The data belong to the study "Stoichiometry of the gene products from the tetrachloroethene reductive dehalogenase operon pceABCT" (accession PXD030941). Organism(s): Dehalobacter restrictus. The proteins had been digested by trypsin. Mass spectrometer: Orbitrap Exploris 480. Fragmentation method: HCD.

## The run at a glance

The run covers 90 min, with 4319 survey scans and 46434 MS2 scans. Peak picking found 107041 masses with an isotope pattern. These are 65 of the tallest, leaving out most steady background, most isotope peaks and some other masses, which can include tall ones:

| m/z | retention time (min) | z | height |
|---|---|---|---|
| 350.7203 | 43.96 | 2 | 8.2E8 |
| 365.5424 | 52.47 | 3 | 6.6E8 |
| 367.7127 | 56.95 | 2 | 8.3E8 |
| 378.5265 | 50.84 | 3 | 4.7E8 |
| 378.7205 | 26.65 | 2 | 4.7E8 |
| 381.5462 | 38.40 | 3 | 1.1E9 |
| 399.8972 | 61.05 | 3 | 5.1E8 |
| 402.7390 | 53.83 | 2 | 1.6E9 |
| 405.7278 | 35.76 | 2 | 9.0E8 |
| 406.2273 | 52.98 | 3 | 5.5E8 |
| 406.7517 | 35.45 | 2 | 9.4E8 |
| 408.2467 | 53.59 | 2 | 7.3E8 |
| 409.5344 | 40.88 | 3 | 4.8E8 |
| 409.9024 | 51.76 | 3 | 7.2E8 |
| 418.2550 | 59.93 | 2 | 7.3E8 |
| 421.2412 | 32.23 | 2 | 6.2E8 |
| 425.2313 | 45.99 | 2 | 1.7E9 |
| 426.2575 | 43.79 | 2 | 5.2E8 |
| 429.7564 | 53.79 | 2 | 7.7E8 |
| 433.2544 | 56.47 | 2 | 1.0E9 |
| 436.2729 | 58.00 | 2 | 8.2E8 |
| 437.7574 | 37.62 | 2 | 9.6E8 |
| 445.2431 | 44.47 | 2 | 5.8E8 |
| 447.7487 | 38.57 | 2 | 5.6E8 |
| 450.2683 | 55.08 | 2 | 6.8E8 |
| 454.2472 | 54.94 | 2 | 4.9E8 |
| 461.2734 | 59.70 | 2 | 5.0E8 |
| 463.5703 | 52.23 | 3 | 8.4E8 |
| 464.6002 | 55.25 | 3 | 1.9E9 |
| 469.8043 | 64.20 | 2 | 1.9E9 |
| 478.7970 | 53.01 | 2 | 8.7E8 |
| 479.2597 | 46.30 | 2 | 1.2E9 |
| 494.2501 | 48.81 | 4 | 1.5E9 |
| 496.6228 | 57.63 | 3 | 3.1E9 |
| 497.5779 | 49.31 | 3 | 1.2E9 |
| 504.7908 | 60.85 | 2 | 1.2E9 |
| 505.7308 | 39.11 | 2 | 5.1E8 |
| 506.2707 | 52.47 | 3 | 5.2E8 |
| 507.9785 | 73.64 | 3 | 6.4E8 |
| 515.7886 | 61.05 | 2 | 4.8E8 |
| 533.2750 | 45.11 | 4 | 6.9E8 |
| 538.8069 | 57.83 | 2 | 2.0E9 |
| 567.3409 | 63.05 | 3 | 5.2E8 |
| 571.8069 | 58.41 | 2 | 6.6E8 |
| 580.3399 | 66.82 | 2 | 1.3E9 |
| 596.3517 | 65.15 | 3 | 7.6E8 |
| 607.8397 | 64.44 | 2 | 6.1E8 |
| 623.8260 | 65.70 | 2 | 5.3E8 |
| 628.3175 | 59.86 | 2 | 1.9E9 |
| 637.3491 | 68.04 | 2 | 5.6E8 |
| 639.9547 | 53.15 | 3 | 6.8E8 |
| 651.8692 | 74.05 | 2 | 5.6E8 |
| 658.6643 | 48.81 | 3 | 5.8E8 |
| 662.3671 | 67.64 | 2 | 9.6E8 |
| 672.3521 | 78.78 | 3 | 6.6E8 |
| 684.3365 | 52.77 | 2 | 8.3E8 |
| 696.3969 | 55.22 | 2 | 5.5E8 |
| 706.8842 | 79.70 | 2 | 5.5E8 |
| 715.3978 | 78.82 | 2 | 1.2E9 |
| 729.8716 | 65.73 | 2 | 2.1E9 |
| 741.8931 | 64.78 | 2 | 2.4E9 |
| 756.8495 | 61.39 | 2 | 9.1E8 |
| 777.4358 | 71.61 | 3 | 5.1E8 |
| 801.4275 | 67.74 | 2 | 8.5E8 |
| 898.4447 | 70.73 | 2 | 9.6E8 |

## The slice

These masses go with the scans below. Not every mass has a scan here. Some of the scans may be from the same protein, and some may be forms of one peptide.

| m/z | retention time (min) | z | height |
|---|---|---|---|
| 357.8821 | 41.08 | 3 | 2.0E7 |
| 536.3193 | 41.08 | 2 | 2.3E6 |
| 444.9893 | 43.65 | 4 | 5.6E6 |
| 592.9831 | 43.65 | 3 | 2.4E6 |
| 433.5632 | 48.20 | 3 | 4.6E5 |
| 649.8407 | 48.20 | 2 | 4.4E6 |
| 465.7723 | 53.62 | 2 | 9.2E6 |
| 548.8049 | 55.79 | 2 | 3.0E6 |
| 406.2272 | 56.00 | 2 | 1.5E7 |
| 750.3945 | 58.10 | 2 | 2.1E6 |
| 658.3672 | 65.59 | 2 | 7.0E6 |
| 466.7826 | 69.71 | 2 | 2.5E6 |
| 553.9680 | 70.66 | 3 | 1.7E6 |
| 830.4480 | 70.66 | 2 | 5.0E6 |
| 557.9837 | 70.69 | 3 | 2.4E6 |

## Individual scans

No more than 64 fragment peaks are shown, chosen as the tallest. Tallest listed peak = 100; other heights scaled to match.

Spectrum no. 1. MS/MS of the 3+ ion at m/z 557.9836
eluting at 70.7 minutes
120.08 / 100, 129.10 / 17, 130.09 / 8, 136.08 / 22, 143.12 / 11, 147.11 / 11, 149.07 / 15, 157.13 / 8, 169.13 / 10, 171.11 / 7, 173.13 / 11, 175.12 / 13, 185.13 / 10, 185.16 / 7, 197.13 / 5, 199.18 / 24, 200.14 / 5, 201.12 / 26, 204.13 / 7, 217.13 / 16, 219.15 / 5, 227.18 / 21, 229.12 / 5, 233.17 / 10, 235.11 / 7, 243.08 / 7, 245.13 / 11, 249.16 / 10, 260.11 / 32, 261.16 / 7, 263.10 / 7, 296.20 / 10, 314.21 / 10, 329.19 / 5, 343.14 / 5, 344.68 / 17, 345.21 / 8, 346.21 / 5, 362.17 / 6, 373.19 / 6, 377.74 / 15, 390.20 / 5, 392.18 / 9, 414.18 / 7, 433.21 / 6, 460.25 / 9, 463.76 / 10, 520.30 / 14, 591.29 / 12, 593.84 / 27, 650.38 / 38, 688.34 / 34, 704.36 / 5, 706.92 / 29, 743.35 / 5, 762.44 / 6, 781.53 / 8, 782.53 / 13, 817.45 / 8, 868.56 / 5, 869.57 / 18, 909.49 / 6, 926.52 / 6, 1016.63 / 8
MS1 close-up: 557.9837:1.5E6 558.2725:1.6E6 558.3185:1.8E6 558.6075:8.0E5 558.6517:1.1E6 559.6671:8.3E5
Marked peaks: imm(F) at 120.08; y1 at 175.12; b2-NH3 at 243.08; b2 at 260.11; y3 at 329.19; b3 at 373.19; y7^2+ at 377.74; int. FIGD at 433.21; y9^2+ at 463.76; y10^2+ at 520.30; y11^2+ at 593.84; y12^2+ at 650.38; y13^2+ at 706.92; y14-NH3^2+ at 762.44; y9-NH3 at 909.49; y9 at 926.52
Proposed peptides: {"MQILFIGDIVGRPGR": "near certain"}

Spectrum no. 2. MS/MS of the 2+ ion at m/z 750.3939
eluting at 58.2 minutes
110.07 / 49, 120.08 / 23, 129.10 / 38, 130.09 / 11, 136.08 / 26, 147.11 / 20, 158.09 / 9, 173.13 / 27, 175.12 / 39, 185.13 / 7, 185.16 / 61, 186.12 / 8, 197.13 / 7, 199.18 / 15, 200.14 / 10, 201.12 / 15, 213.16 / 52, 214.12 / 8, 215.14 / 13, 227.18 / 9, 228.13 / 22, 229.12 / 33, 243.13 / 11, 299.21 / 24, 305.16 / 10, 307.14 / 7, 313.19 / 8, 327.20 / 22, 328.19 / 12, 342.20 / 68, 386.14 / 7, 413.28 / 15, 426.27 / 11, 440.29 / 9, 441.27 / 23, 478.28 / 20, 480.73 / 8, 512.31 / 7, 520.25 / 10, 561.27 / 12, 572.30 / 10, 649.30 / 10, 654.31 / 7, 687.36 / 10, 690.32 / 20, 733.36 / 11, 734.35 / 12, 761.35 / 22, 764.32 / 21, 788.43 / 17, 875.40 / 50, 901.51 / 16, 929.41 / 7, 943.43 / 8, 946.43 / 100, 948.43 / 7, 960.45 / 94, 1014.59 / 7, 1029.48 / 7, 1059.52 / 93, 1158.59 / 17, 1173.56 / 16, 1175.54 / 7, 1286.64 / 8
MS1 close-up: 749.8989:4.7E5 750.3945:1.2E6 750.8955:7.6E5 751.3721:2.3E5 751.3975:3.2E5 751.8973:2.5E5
Marked peaks: y1-NH3 at 158.09; y1 at 175.12; a2 at 201.12; b2 at 229.12; int. DLV at 328.19; b3 at 342.20; a4 at 413.28; b4 at 441.27; y6 at 561.27; y7 at 690.32; y8 at 761.35; y9 at 875.40; y10-NH3 at 929.41; y10 at 946.43; y11 at 1059.52; y12 at 1158.59
Proposed peptides: {"LDLVIANAENASGGR": "near certain"}

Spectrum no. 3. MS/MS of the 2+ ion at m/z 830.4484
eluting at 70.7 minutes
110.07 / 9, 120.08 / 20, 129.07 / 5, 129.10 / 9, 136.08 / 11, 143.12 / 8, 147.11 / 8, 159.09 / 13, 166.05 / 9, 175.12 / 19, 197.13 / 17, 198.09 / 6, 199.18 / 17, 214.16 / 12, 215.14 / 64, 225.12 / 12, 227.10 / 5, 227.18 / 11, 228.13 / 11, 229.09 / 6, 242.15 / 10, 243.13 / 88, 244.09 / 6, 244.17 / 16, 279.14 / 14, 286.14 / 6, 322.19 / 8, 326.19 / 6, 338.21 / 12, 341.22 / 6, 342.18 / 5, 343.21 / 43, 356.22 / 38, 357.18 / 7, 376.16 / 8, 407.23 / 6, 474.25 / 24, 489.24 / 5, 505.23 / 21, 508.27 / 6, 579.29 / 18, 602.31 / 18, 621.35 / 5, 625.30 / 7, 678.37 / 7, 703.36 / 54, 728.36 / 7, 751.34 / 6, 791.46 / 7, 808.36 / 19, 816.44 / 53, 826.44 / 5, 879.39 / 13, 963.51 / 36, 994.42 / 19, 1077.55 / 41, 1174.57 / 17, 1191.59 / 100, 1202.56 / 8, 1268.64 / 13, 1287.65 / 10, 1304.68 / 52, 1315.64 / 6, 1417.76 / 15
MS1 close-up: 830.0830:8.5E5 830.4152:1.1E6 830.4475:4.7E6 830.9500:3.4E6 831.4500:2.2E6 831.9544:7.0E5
Marked peaks: imm(F) at 120.08; y1 at 175.12; int. II-CO at 199.18; a2 at 215.14; b2-H2O at 225.12; int. II at 227.18; int. IN at 228.13; int. NN at 229.09; b2 at 243.13; y3-NH3 at 326.19; b3-H2O at 338.21; int. IIN at 341.22; int. INN at 342.18; y3 at 343.21; b3 at 356.22; int. NNF at 376.16; y4 at 474.25; int. INNF at 489.24; y5 at 602.31; y6 at 703.36; y7 at 816.44; b7-H2O at 826.44; y8 at 963.51; y9 at 1077.55; y10-NH3 at 1174.57; y10 at 1191.59; y11-NH3 at 1287.65; y11 at 1304.68; y12 at 1417.76
Proposed peptides: {"EIIINNFLTQMPAR": "near certain"}

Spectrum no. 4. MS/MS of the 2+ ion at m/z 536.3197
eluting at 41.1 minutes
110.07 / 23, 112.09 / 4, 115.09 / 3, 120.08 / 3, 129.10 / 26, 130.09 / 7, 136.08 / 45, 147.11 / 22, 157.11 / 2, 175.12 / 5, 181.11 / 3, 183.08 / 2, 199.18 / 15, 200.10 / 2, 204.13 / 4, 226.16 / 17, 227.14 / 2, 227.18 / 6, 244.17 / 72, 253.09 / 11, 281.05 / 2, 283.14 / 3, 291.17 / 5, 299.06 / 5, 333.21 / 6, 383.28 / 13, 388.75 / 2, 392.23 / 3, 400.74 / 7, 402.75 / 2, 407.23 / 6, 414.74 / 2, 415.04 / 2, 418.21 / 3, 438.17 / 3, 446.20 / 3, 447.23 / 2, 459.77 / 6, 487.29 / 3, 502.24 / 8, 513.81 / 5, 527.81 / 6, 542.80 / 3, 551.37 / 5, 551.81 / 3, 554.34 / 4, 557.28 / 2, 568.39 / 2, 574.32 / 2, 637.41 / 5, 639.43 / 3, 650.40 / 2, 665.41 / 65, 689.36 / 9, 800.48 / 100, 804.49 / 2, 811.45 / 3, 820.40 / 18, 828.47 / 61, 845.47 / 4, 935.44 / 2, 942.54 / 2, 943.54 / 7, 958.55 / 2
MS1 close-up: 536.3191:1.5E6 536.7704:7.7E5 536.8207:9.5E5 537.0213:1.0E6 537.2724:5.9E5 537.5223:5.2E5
Marked peaks: imm(R-NH3) at 112.09; y1-H2O at 129.10; y1-NH3 at 130.09; imm(Y) at 136.08; y1 at 147.11; a2 at 199.18; y2-H2O at 226.16; y2-NH3 at 227.14; b2 at 227.18; y2 at 244.17; int. PAN at 283.14; b6^2+ at 333.21; b3 at 383.28; y3 at 407.23; b7^2+ at 414.74; int. PANY at 446.20; prec-NH3^2+ at 527.81; b5 at 551.37; a6 at 637.41; b6 at 665.41; y6 at 689.36; a7 at 800.48; b7-NH3 at 811.45; b7 at 828.47; y7 at 845.47; y8 at 958.55
Proposed peptides: {"LIRPANYPK": "near certain"}

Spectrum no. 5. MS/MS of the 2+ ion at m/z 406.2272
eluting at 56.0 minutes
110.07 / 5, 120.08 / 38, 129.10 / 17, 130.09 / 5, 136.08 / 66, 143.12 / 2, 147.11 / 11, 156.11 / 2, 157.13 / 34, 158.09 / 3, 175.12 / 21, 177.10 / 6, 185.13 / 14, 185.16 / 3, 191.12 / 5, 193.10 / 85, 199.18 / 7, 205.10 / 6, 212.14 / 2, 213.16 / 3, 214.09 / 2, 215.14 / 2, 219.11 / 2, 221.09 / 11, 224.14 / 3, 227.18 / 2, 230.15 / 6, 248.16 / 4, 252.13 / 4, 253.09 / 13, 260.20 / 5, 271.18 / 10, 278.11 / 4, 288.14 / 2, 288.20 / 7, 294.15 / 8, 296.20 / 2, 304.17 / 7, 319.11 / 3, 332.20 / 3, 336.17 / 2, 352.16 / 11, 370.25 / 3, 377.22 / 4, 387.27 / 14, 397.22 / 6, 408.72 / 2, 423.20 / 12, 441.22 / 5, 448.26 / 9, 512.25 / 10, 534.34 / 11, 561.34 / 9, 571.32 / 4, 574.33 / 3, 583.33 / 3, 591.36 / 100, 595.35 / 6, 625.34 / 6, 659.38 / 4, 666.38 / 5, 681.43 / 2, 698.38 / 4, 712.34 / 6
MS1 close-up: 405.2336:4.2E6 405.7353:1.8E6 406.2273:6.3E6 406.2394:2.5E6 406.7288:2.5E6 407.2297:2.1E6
Marked peaks: imm(F) at 120.08; imm(Y) at 136.08; y1-NH3 at 158.09; y1 at 175.12; int. GF-CO at 177.10; int. VI-CO at 185.16; a2 at 193.10; int. GF at 205.10; int. VI at 213.16; b2 at 221.09; y2-NH3 at 271.18; b3 at 278.11; y2 at 288.20; int. GFV at 304.17; y3-NH3 at 370.25; y3 at 387.27; prec-H2O^2+ at 397.22; y4 at 534.34; y5-NH3 at 574.33; y5 at 591.36
Proposed peptides: {"GYGFVIR": "near certain"}

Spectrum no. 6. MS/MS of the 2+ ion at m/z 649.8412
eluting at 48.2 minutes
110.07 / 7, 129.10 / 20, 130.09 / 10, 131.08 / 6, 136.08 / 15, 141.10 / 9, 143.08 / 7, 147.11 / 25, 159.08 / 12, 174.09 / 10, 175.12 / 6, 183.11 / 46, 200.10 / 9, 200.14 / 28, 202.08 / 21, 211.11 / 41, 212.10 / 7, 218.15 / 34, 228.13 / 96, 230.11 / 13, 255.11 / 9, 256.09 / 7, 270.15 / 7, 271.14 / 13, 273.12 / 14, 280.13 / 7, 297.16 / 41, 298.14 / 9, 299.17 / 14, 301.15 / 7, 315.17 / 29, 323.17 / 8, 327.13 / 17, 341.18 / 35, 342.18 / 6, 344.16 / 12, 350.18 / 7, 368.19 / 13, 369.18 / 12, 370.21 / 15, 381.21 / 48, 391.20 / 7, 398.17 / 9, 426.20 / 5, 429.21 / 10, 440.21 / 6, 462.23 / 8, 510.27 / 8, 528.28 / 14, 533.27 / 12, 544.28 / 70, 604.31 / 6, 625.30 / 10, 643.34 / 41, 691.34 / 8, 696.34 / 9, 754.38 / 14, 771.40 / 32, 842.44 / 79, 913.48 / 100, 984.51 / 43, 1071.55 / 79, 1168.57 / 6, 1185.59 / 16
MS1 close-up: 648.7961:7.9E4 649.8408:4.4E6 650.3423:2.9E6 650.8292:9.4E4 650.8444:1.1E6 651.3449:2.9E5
Marked peaks: y1-H2O at 129.10; y1-NH3 at 130.09; int. SA-CO at 131.08; imm(Y) at 136.08; int. AA at 143.08; y1 at 147.11; int. SA at 159.08; int. NS-CO at 174.09; int. AQ at 200.10; a2 at 200.14; int. NS at 202.08; b2-NH3 at 211.11; int. SAA-H2O at 212.10; y2 at 218.15; b2 at 228.13; int. SAA at 230.11; int. NSA-H2O at 255.11; int. AAQ at 271.14; int. NSA at 273.12; b3-H2O at 297.16; b3-NH3 at 298.14; int. AQV at 299.17; int. SAAA at 301.15; b3 at 315.17; int. AAAQ at 342.18; int. NSAA at 344.16; b4-H2O at 368.19; b4-NH3 at 369.18; int. AAQV at 370.21; y3 at 381.21; int. QVY at 391.20; int. YYA at 398.17; int. VYY at 426.20; b5-NH3 at 440.21; int. AQVY at 462.23; b6-H2O at 510.27; b6 at 528.28; y4 at 544.28; y5 at 643.34; y6-NH3 at 754.38; y6 at 771.40; y7 at 842.44; y8 at 913.48; y9 at 984.51; y10 at 1071.55; y11-NH3 at 1168.57; y11 at 1185.59
Proposed peptides: {"LNSAAAQVYYAK": "near certain"}

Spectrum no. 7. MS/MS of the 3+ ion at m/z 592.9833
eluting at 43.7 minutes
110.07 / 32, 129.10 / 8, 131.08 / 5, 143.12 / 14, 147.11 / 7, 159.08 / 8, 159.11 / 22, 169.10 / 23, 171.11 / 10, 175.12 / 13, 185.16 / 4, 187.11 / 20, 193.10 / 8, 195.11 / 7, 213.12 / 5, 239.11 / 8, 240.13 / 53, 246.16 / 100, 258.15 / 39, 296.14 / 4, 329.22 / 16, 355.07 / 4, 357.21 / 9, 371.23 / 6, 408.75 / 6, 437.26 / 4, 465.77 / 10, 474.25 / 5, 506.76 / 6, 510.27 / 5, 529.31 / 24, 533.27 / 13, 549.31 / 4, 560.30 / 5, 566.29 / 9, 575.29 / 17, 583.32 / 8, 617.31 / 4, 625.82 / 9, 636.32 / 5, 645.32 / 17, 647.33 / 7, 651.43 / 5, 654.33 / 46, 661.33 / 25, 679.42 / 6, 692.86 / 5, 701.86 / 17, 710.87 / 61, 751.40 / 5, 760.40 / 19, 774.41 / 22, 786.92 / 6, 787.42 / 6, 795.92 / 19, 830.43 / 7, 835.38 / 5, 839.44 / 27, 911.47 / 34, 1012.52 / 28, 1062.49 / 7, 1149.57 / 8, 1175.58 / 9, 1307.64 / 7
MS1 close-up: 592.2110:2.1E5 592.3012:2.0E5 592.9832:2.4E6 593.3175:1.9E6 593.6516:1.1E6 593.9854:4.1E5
Marked peaks: imm(H) at 110.07; int. SA-CO at 131.08; int. AV-CO at 143.12; int. SA at 159.08; a2 at 159.11; b2-H2O at 169.10; int. AV at 171.11; y1 at 175.12; b2 at 187.11; int. TH at 239.11; b3-H2O at 240.13; y2 at 246.16; b3 at 258.15; int. GTH at 296.14; a4 at 329.22; b4 at 357.21; int. SAVL at 371.23; y9^2+ at 506.76; y5 at 533.27; y10-H2O^2+ at 566.29; y10^2+ at 575.29; y11^2+ at 625.82; y12-H2O^2+ at 645.32; y12^2+ at 654.33; y6 at 661.33; y13-H2O^2+ at 701.86; y13^2+ at 710.87; y14-H2O^2+ at 751.40; y14^2+ at 760.40; y7 at 774.41; y15-H2O^2+ at 786.92; y15-H2O^2+ isotope at 787.42; y15^2+ at 795.92; y16-H2O^2+ at 830.43; y16^2+ at 839.44; y8 at 911.47; y9 at 1012.52; y10 at 1149.57; y12 at 1307.64
Proposed peptides: {"VSAVLGTHTHIQTADAR": "near certain"}

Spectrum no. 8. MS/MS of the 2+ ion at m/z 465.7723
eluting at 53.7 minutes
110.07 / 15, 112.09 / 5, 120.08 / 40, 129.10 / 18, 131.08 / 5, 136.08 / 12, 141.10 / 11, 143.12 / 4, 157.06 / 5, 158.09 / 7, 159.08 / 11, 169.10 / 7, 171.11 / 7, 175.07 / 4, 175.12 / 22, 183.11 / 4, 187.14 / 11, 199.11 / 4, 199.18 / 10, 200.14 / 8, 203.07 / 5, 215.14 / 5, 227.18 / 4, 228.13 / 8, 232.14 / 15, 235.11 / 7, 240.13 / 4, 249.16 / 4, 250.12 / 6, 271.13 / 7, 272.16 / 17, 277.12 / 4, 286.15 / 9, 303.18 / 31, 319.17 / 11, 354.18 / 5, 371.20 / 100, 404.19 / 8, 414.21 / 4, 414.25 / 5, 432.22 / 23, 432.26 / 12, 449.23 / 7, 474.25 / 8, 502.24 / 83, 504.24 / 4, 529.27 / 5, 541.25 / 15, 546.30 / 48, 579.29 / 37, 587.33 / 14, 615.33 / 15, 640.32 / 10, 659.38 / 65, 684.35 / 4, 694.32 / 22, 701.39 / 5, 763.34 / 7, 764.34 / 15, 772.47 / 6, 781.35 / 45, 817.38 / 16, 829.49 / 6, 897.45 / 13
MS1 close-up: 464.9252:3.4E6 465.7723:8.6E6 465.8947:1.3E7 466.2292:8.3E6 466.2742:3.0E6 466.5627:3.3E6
Marked peaks: imm(R-NH3) at 112.09; a2 at 131.08; y1-NH3 at 158.09; b2 at 159.08; y1 at 175.12; y2 at 232.14; b3 at 272.16; y3 at 319.17; y4-H2O at 414.25; y4 at 432.26; y5-NH3 at 529.27; y5 at 546.30; y6 at 659.38; y7 at 772.47; y8 at 829.49
Proposed peptides: {"TGIINLSGR": "near certain"}
Likely also present: RVDMISDFEQR, charge 3, m/z 465.89; its peaks: y2 at 303.18; b3 at 371.20; y3 at 432.22; b4 at 502.24; y4 at 579.29; b5 at 615.33; y5 at 694.32; y6 at 781.35; b7 at 817.38

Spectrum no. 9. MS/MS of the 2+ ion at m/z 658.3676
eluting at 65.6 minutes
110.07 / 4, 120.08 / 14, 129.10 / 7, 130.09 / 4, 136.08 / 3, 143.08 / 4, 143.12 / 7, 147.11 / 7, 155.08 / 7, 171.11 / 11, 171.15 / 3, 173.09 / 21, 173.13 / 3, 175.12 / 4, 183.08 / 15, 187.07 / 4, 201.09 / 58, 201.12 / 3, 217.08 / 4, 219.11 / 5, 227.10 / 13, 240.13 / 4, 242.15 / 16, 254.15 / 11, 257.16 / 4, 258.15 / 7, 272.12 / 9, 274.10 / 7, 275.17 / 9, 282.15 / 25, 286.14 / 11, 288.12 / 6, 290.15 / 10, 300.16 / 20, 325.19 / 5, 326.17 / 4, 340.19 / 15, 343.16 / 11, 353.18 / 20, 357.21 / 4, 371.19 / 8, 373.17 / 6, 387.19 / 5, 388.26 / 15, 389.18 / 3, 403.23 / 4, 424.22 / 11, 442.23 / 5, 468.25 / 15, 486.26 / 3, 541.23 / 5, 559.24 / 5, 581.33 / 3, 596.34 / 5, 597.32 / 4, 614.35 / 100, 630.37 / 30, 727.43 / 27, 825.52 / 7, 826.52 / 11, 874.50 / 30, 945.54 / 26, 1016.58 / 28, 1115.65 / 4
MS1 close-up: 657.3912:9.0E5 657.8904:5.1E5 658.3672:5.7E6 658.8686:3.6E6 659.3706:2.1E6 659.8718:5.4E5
Marked peaks: imm(F) at 120.08; y1-H2O at 129.10; y1-NH3 at 130.09; int. AA at 143.08; int. AV-CO at 143.12; y1 at 147.11; int. AV at 171.11; a2 at 173.09; b2-H2O at 183.08; b2 at 201.09; int. AF at 219.11; int. PE at 227.10; int. LQ at 242.15; y2-H2O at 257.16; y2-NH3 at 258.15; y2 at 275.17; b3-H2O at 282.15; int. AAF at 290.15; b3 at 300.16; int. LPE at 340.19; b4-H2O at 353.18; b4 at 371.19; y3 at 388.26; int. AAFL at 403.23; b5-H2O at 424.22; b5 at 442.23; int. PELQ at 468.25; y5-H2O at 596.34; y5-NH3 at 597.32; y5 at 614.35; y6 at 727.43; y7 at 874.50; y8 at 945.54; y9 at 1016.58; y10 at 1115.65
Proposed peptides: {"EAVAAFLPELQK": "near certain"}

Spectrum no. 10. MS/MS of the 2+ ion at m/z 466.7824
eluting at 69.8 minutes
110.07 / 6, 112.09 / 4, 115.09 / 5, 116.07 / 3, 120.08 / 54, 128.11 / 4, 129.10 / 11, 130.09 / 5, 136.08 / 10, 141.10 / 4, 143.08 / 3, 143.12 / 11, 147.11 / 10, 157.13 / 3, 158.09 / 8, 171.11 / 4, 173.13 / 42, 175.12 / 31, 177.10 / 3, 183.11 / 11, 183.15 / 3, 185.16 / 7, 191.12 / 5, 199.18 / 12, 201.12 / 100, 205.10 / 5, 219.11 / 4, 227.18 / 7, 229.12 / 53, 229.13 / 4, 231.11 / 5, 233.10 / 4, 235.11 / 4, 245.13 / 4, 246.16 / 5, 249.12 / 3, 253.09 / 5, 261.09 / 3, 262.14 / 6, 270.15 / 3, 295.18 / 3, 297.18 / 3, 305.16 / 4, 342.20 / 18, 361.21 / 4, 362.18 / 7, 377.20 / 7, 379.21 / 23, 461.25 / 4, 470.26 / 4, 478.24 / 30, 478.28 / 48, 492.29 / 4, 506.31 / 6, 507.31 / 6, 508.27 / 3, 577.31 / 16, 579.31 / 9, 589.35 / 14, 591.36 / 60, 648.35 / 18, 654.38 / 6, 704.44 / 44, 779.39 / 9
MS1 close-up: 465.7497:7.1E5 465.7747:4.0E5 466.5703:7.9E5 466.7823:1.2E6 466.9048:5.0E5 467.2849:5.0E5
Marked peaks: imm(R-NH3) at 112.09; imm(F) at 120.08; y1-NH3 at 158.09; y1 at 175.12; int. GF-CO at 177.10; int. LL-CO at 199.18; a2 at 201.12; int. GF at 205.10; int. LL at 227.18; b2 at 229.12; y2-NH3 at 305.16; b3 at 342.20; y3-NH3 at 362.18; y3 at 379.21; y4-NH3 at 461.25; y4 at 478.28; y5 at 591.36; y6 at 704.44
Proposed peptides: {"DLLLVGFR": "very likely"}

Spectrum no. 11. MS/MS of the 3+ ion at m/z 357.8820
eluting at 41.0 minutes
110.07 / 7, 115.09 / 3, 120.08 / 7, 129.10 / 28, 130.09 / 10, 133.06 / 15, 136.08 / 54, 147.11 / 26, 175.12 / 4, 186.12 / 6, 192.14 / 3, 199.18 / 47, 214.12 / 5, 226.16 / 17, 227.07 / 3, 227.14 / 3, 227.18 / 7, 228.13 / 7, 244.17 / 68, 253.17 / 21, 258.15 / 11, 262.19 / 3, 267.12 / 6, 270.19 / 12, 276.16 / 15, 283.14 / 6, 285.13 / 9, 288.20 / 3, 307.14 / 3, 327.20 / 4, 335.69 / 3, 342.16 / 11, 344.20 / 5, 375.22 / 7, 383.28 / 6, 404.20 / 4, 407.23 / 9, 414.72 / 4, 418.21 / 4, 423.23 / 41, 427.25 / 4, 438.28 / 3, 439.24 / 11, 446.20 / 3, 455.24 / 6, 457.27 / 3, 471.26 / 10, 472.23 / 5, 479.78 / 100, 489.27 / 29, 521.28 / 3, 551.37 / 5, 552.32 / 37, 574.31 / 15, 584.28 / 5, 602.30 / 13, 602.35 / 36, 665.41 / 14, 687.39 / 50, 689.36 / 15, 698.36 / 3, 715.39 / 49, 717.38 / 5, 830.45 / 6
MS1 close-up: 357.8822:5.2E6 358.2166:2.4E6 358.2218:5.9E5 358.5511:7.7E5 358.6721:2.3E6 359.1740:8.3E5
Same neutral mass as scan 4, at another charge and at about the same time. The peaks in common include scan 4's b2, b3, b5, b6, y1, y2, y3 and y6.
Marked peaks: y1-H2O at 129.10; y1-NH3 at 130.09; imm(Y) at 136.08; y1 at 147.11; b3^2+ at 192.14; a2 at 199.18; y2-H2O at 226.16; y2-NH3 at 227.14; b2 at 227.18; y2 at 244.17; int. IR at 270.19; int. PAN at 283.14; b3 at 383.28; y3 at 407.23; y7-NH3^2+ at 414.72; y7^2+ at 423.23; int. IRPA at 438.28; int. RPAN at 439.24; int. PANY at 446.20; y8-NH3^2+ at 471.26; y8^2+ at 479.78; y4 at 521.28; b5 at 551.37; b6 at 665.41; y6 at 689.36
Proposed peptides: {"LIRPANYPK": "near certain"}

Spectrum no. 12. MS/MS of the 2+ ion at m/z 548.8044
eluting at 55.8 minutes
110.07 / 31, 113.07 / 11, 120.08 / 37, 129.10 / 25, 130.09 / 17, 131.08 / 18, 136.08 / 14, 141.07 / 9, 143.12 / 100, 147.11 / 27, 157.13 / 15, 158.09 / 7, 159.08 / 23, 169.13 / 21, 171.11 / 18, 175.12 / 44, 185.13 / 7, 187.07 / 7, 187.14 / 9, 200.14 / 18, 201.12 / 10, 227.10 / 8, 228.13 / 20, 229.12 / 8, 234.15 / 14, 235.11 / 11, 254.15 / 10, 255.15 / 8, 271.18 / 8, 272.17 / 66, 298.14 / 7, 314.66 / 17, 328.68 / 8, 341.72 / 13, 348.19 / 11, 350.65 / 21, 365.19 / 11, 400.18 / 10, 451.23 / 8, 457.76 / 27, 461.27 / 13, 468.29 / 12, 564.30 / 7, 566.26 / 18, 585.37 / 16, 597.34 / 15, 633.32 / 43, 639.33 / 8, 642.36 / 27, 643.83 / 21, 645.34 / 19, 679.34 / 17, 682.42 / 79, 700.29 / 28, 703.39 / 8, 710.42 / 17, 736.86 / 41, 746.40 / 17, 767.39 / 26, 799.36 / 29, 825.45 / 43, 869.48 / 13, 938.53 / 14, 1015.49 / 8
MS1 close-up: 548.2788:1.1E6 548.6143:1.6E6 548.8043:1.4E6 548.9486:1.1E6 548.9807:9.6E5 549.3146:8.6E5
Marked peaks: no ion series assigned
Proposed peptides: unknown

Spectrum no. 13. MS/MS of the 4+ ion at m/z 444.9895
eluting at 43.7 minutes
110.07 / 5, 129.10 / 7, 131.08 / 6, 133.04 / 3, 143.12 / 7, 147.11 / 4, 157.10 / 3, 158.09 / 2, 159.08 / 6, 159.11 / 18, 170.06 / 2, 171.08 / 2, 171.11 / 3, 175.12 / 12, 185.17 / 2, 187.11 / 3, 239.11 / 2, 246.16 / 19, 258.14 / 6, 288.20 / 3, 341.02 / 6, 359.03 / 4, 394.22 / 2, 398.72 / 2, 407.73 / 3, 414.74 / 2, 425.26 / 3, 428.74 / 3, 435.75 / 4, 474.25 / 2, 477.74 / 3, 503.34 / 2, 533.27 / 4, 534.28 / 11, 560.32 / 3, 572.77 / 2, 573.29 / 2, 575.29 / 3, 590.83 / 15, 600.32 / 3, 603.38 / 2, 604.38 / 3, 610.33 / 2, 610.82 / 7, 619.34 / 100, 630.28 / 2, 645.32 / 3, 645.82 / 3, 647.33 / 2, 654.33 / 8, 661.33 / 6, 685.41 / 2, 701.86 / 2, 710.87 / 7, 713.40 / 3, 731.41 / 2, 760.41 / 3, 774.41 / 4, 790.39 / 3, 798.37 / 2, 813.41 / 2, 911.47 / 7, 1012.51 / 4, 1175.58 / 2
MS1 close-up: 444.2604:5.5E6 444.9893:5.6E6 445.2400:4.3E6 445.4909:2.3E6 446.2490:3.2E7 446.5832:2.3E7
The same neutral mass as scan 7, at another charge and at about the same time. Shared peaks include scan 7's y6, y7, y8, y9, y10^2+, y12^2+, y13^2+ and y14^2+.
Marked peaks: imm(H) at 110.07; y1-NH3 at 158.09; a2 at 159.11; y1 at 175.12; b2 at 187.11; y2 at 246.16; b3 at 258.14; y13^3+ at 474.25; y5 at 533.27; y10^2+ at 575.29; y12-H2O^2+ at 645.32; y12-H2O^2+ isotope at 645.82; y12^2+ at 654.33; y6 at 661.33; y13-H2O^2+ at 701.86; y13^2+ at 710.87; y14^2+ at 760.41; y7 at 774.41; y8 at 911.47; y9 at 1012.51
Proposed peptides: {"VSAVLGTHTHIQTADAR": "near certain"}

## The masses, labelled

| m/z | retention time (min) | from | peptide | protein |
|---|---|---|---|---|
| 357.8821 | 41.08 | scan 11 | LIRPANYPK | TIGR00282 family metallophosphoesterase (A0A857DIV5) |
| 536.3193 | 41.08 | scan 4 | LIRPANYPK | TIGR00282 family metallophosphoesterase (A0A857DIV5) |
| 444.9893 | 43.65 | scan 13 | VSAVLGTHTHIQTADAR | TIGR00282 family metallophosphoesterase (A0A857DIV5) |
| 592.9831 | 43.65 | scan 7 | VSAVLGTHTHIQTADAR | TIGR00282 family metallophosphoesterase (A0A857DIV5) |
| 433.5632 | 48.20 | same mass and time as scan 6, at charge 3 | LNSAAAQVYYAK | - |
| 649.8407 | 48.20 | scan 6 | LNSAAAQVYYAK | - |
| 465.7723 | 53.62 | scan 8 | TGIINLSGR | TIGR00282 family metallophosphoesterase (A0A857DIV5) |
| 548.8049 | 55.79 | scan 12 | unassigned | - |
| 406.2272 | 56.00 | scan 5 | GYGFVIR | TIGR00282 family metallophosphoesterase (A0A857DIV5) |
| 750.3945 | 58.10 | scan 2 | LDLVIANAENASGGR | TIGR00282 family metallophosphoesterase (A0A857DIV5) |
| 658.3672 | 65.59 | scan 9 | EAVAAFLPELQK | TIGR00282 family metallophosphoesterase (A0A857DIV5) |
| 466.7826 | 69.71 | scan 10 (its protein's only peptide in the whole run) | DLLLVGFR | Ribonucleoside triphosphate reductase (A0A857DMT0) (rests on one peptide) |
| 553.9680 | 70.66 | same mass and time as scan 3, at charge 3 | EIIINNFLTQMPAR | TIGR00282 family metallophosphoesterase (A0A857DIV5) |
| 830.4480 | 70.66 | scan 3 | EIIINNFLTQMPAR | TIGR00282 family metallophosphoesterase (A0A857DIV5) |
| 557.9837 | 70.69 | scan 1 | MQILFIGDIVGRPGR | TIGR00282 family metallophosphoesterase (A0A857DIV5) |

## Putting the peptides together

- Scans 1, 2, 3, 4, 5, 7, 8, 9, 11 and 13: 8 peptides of TIGR00282 family metallophosphoesterase (GQ588_06310, A0A857DIV5). These scans cover residues 1-27, 31-45, 85-93, 99-105, 110-118, 168-184 and 211-224 of its 256 residues.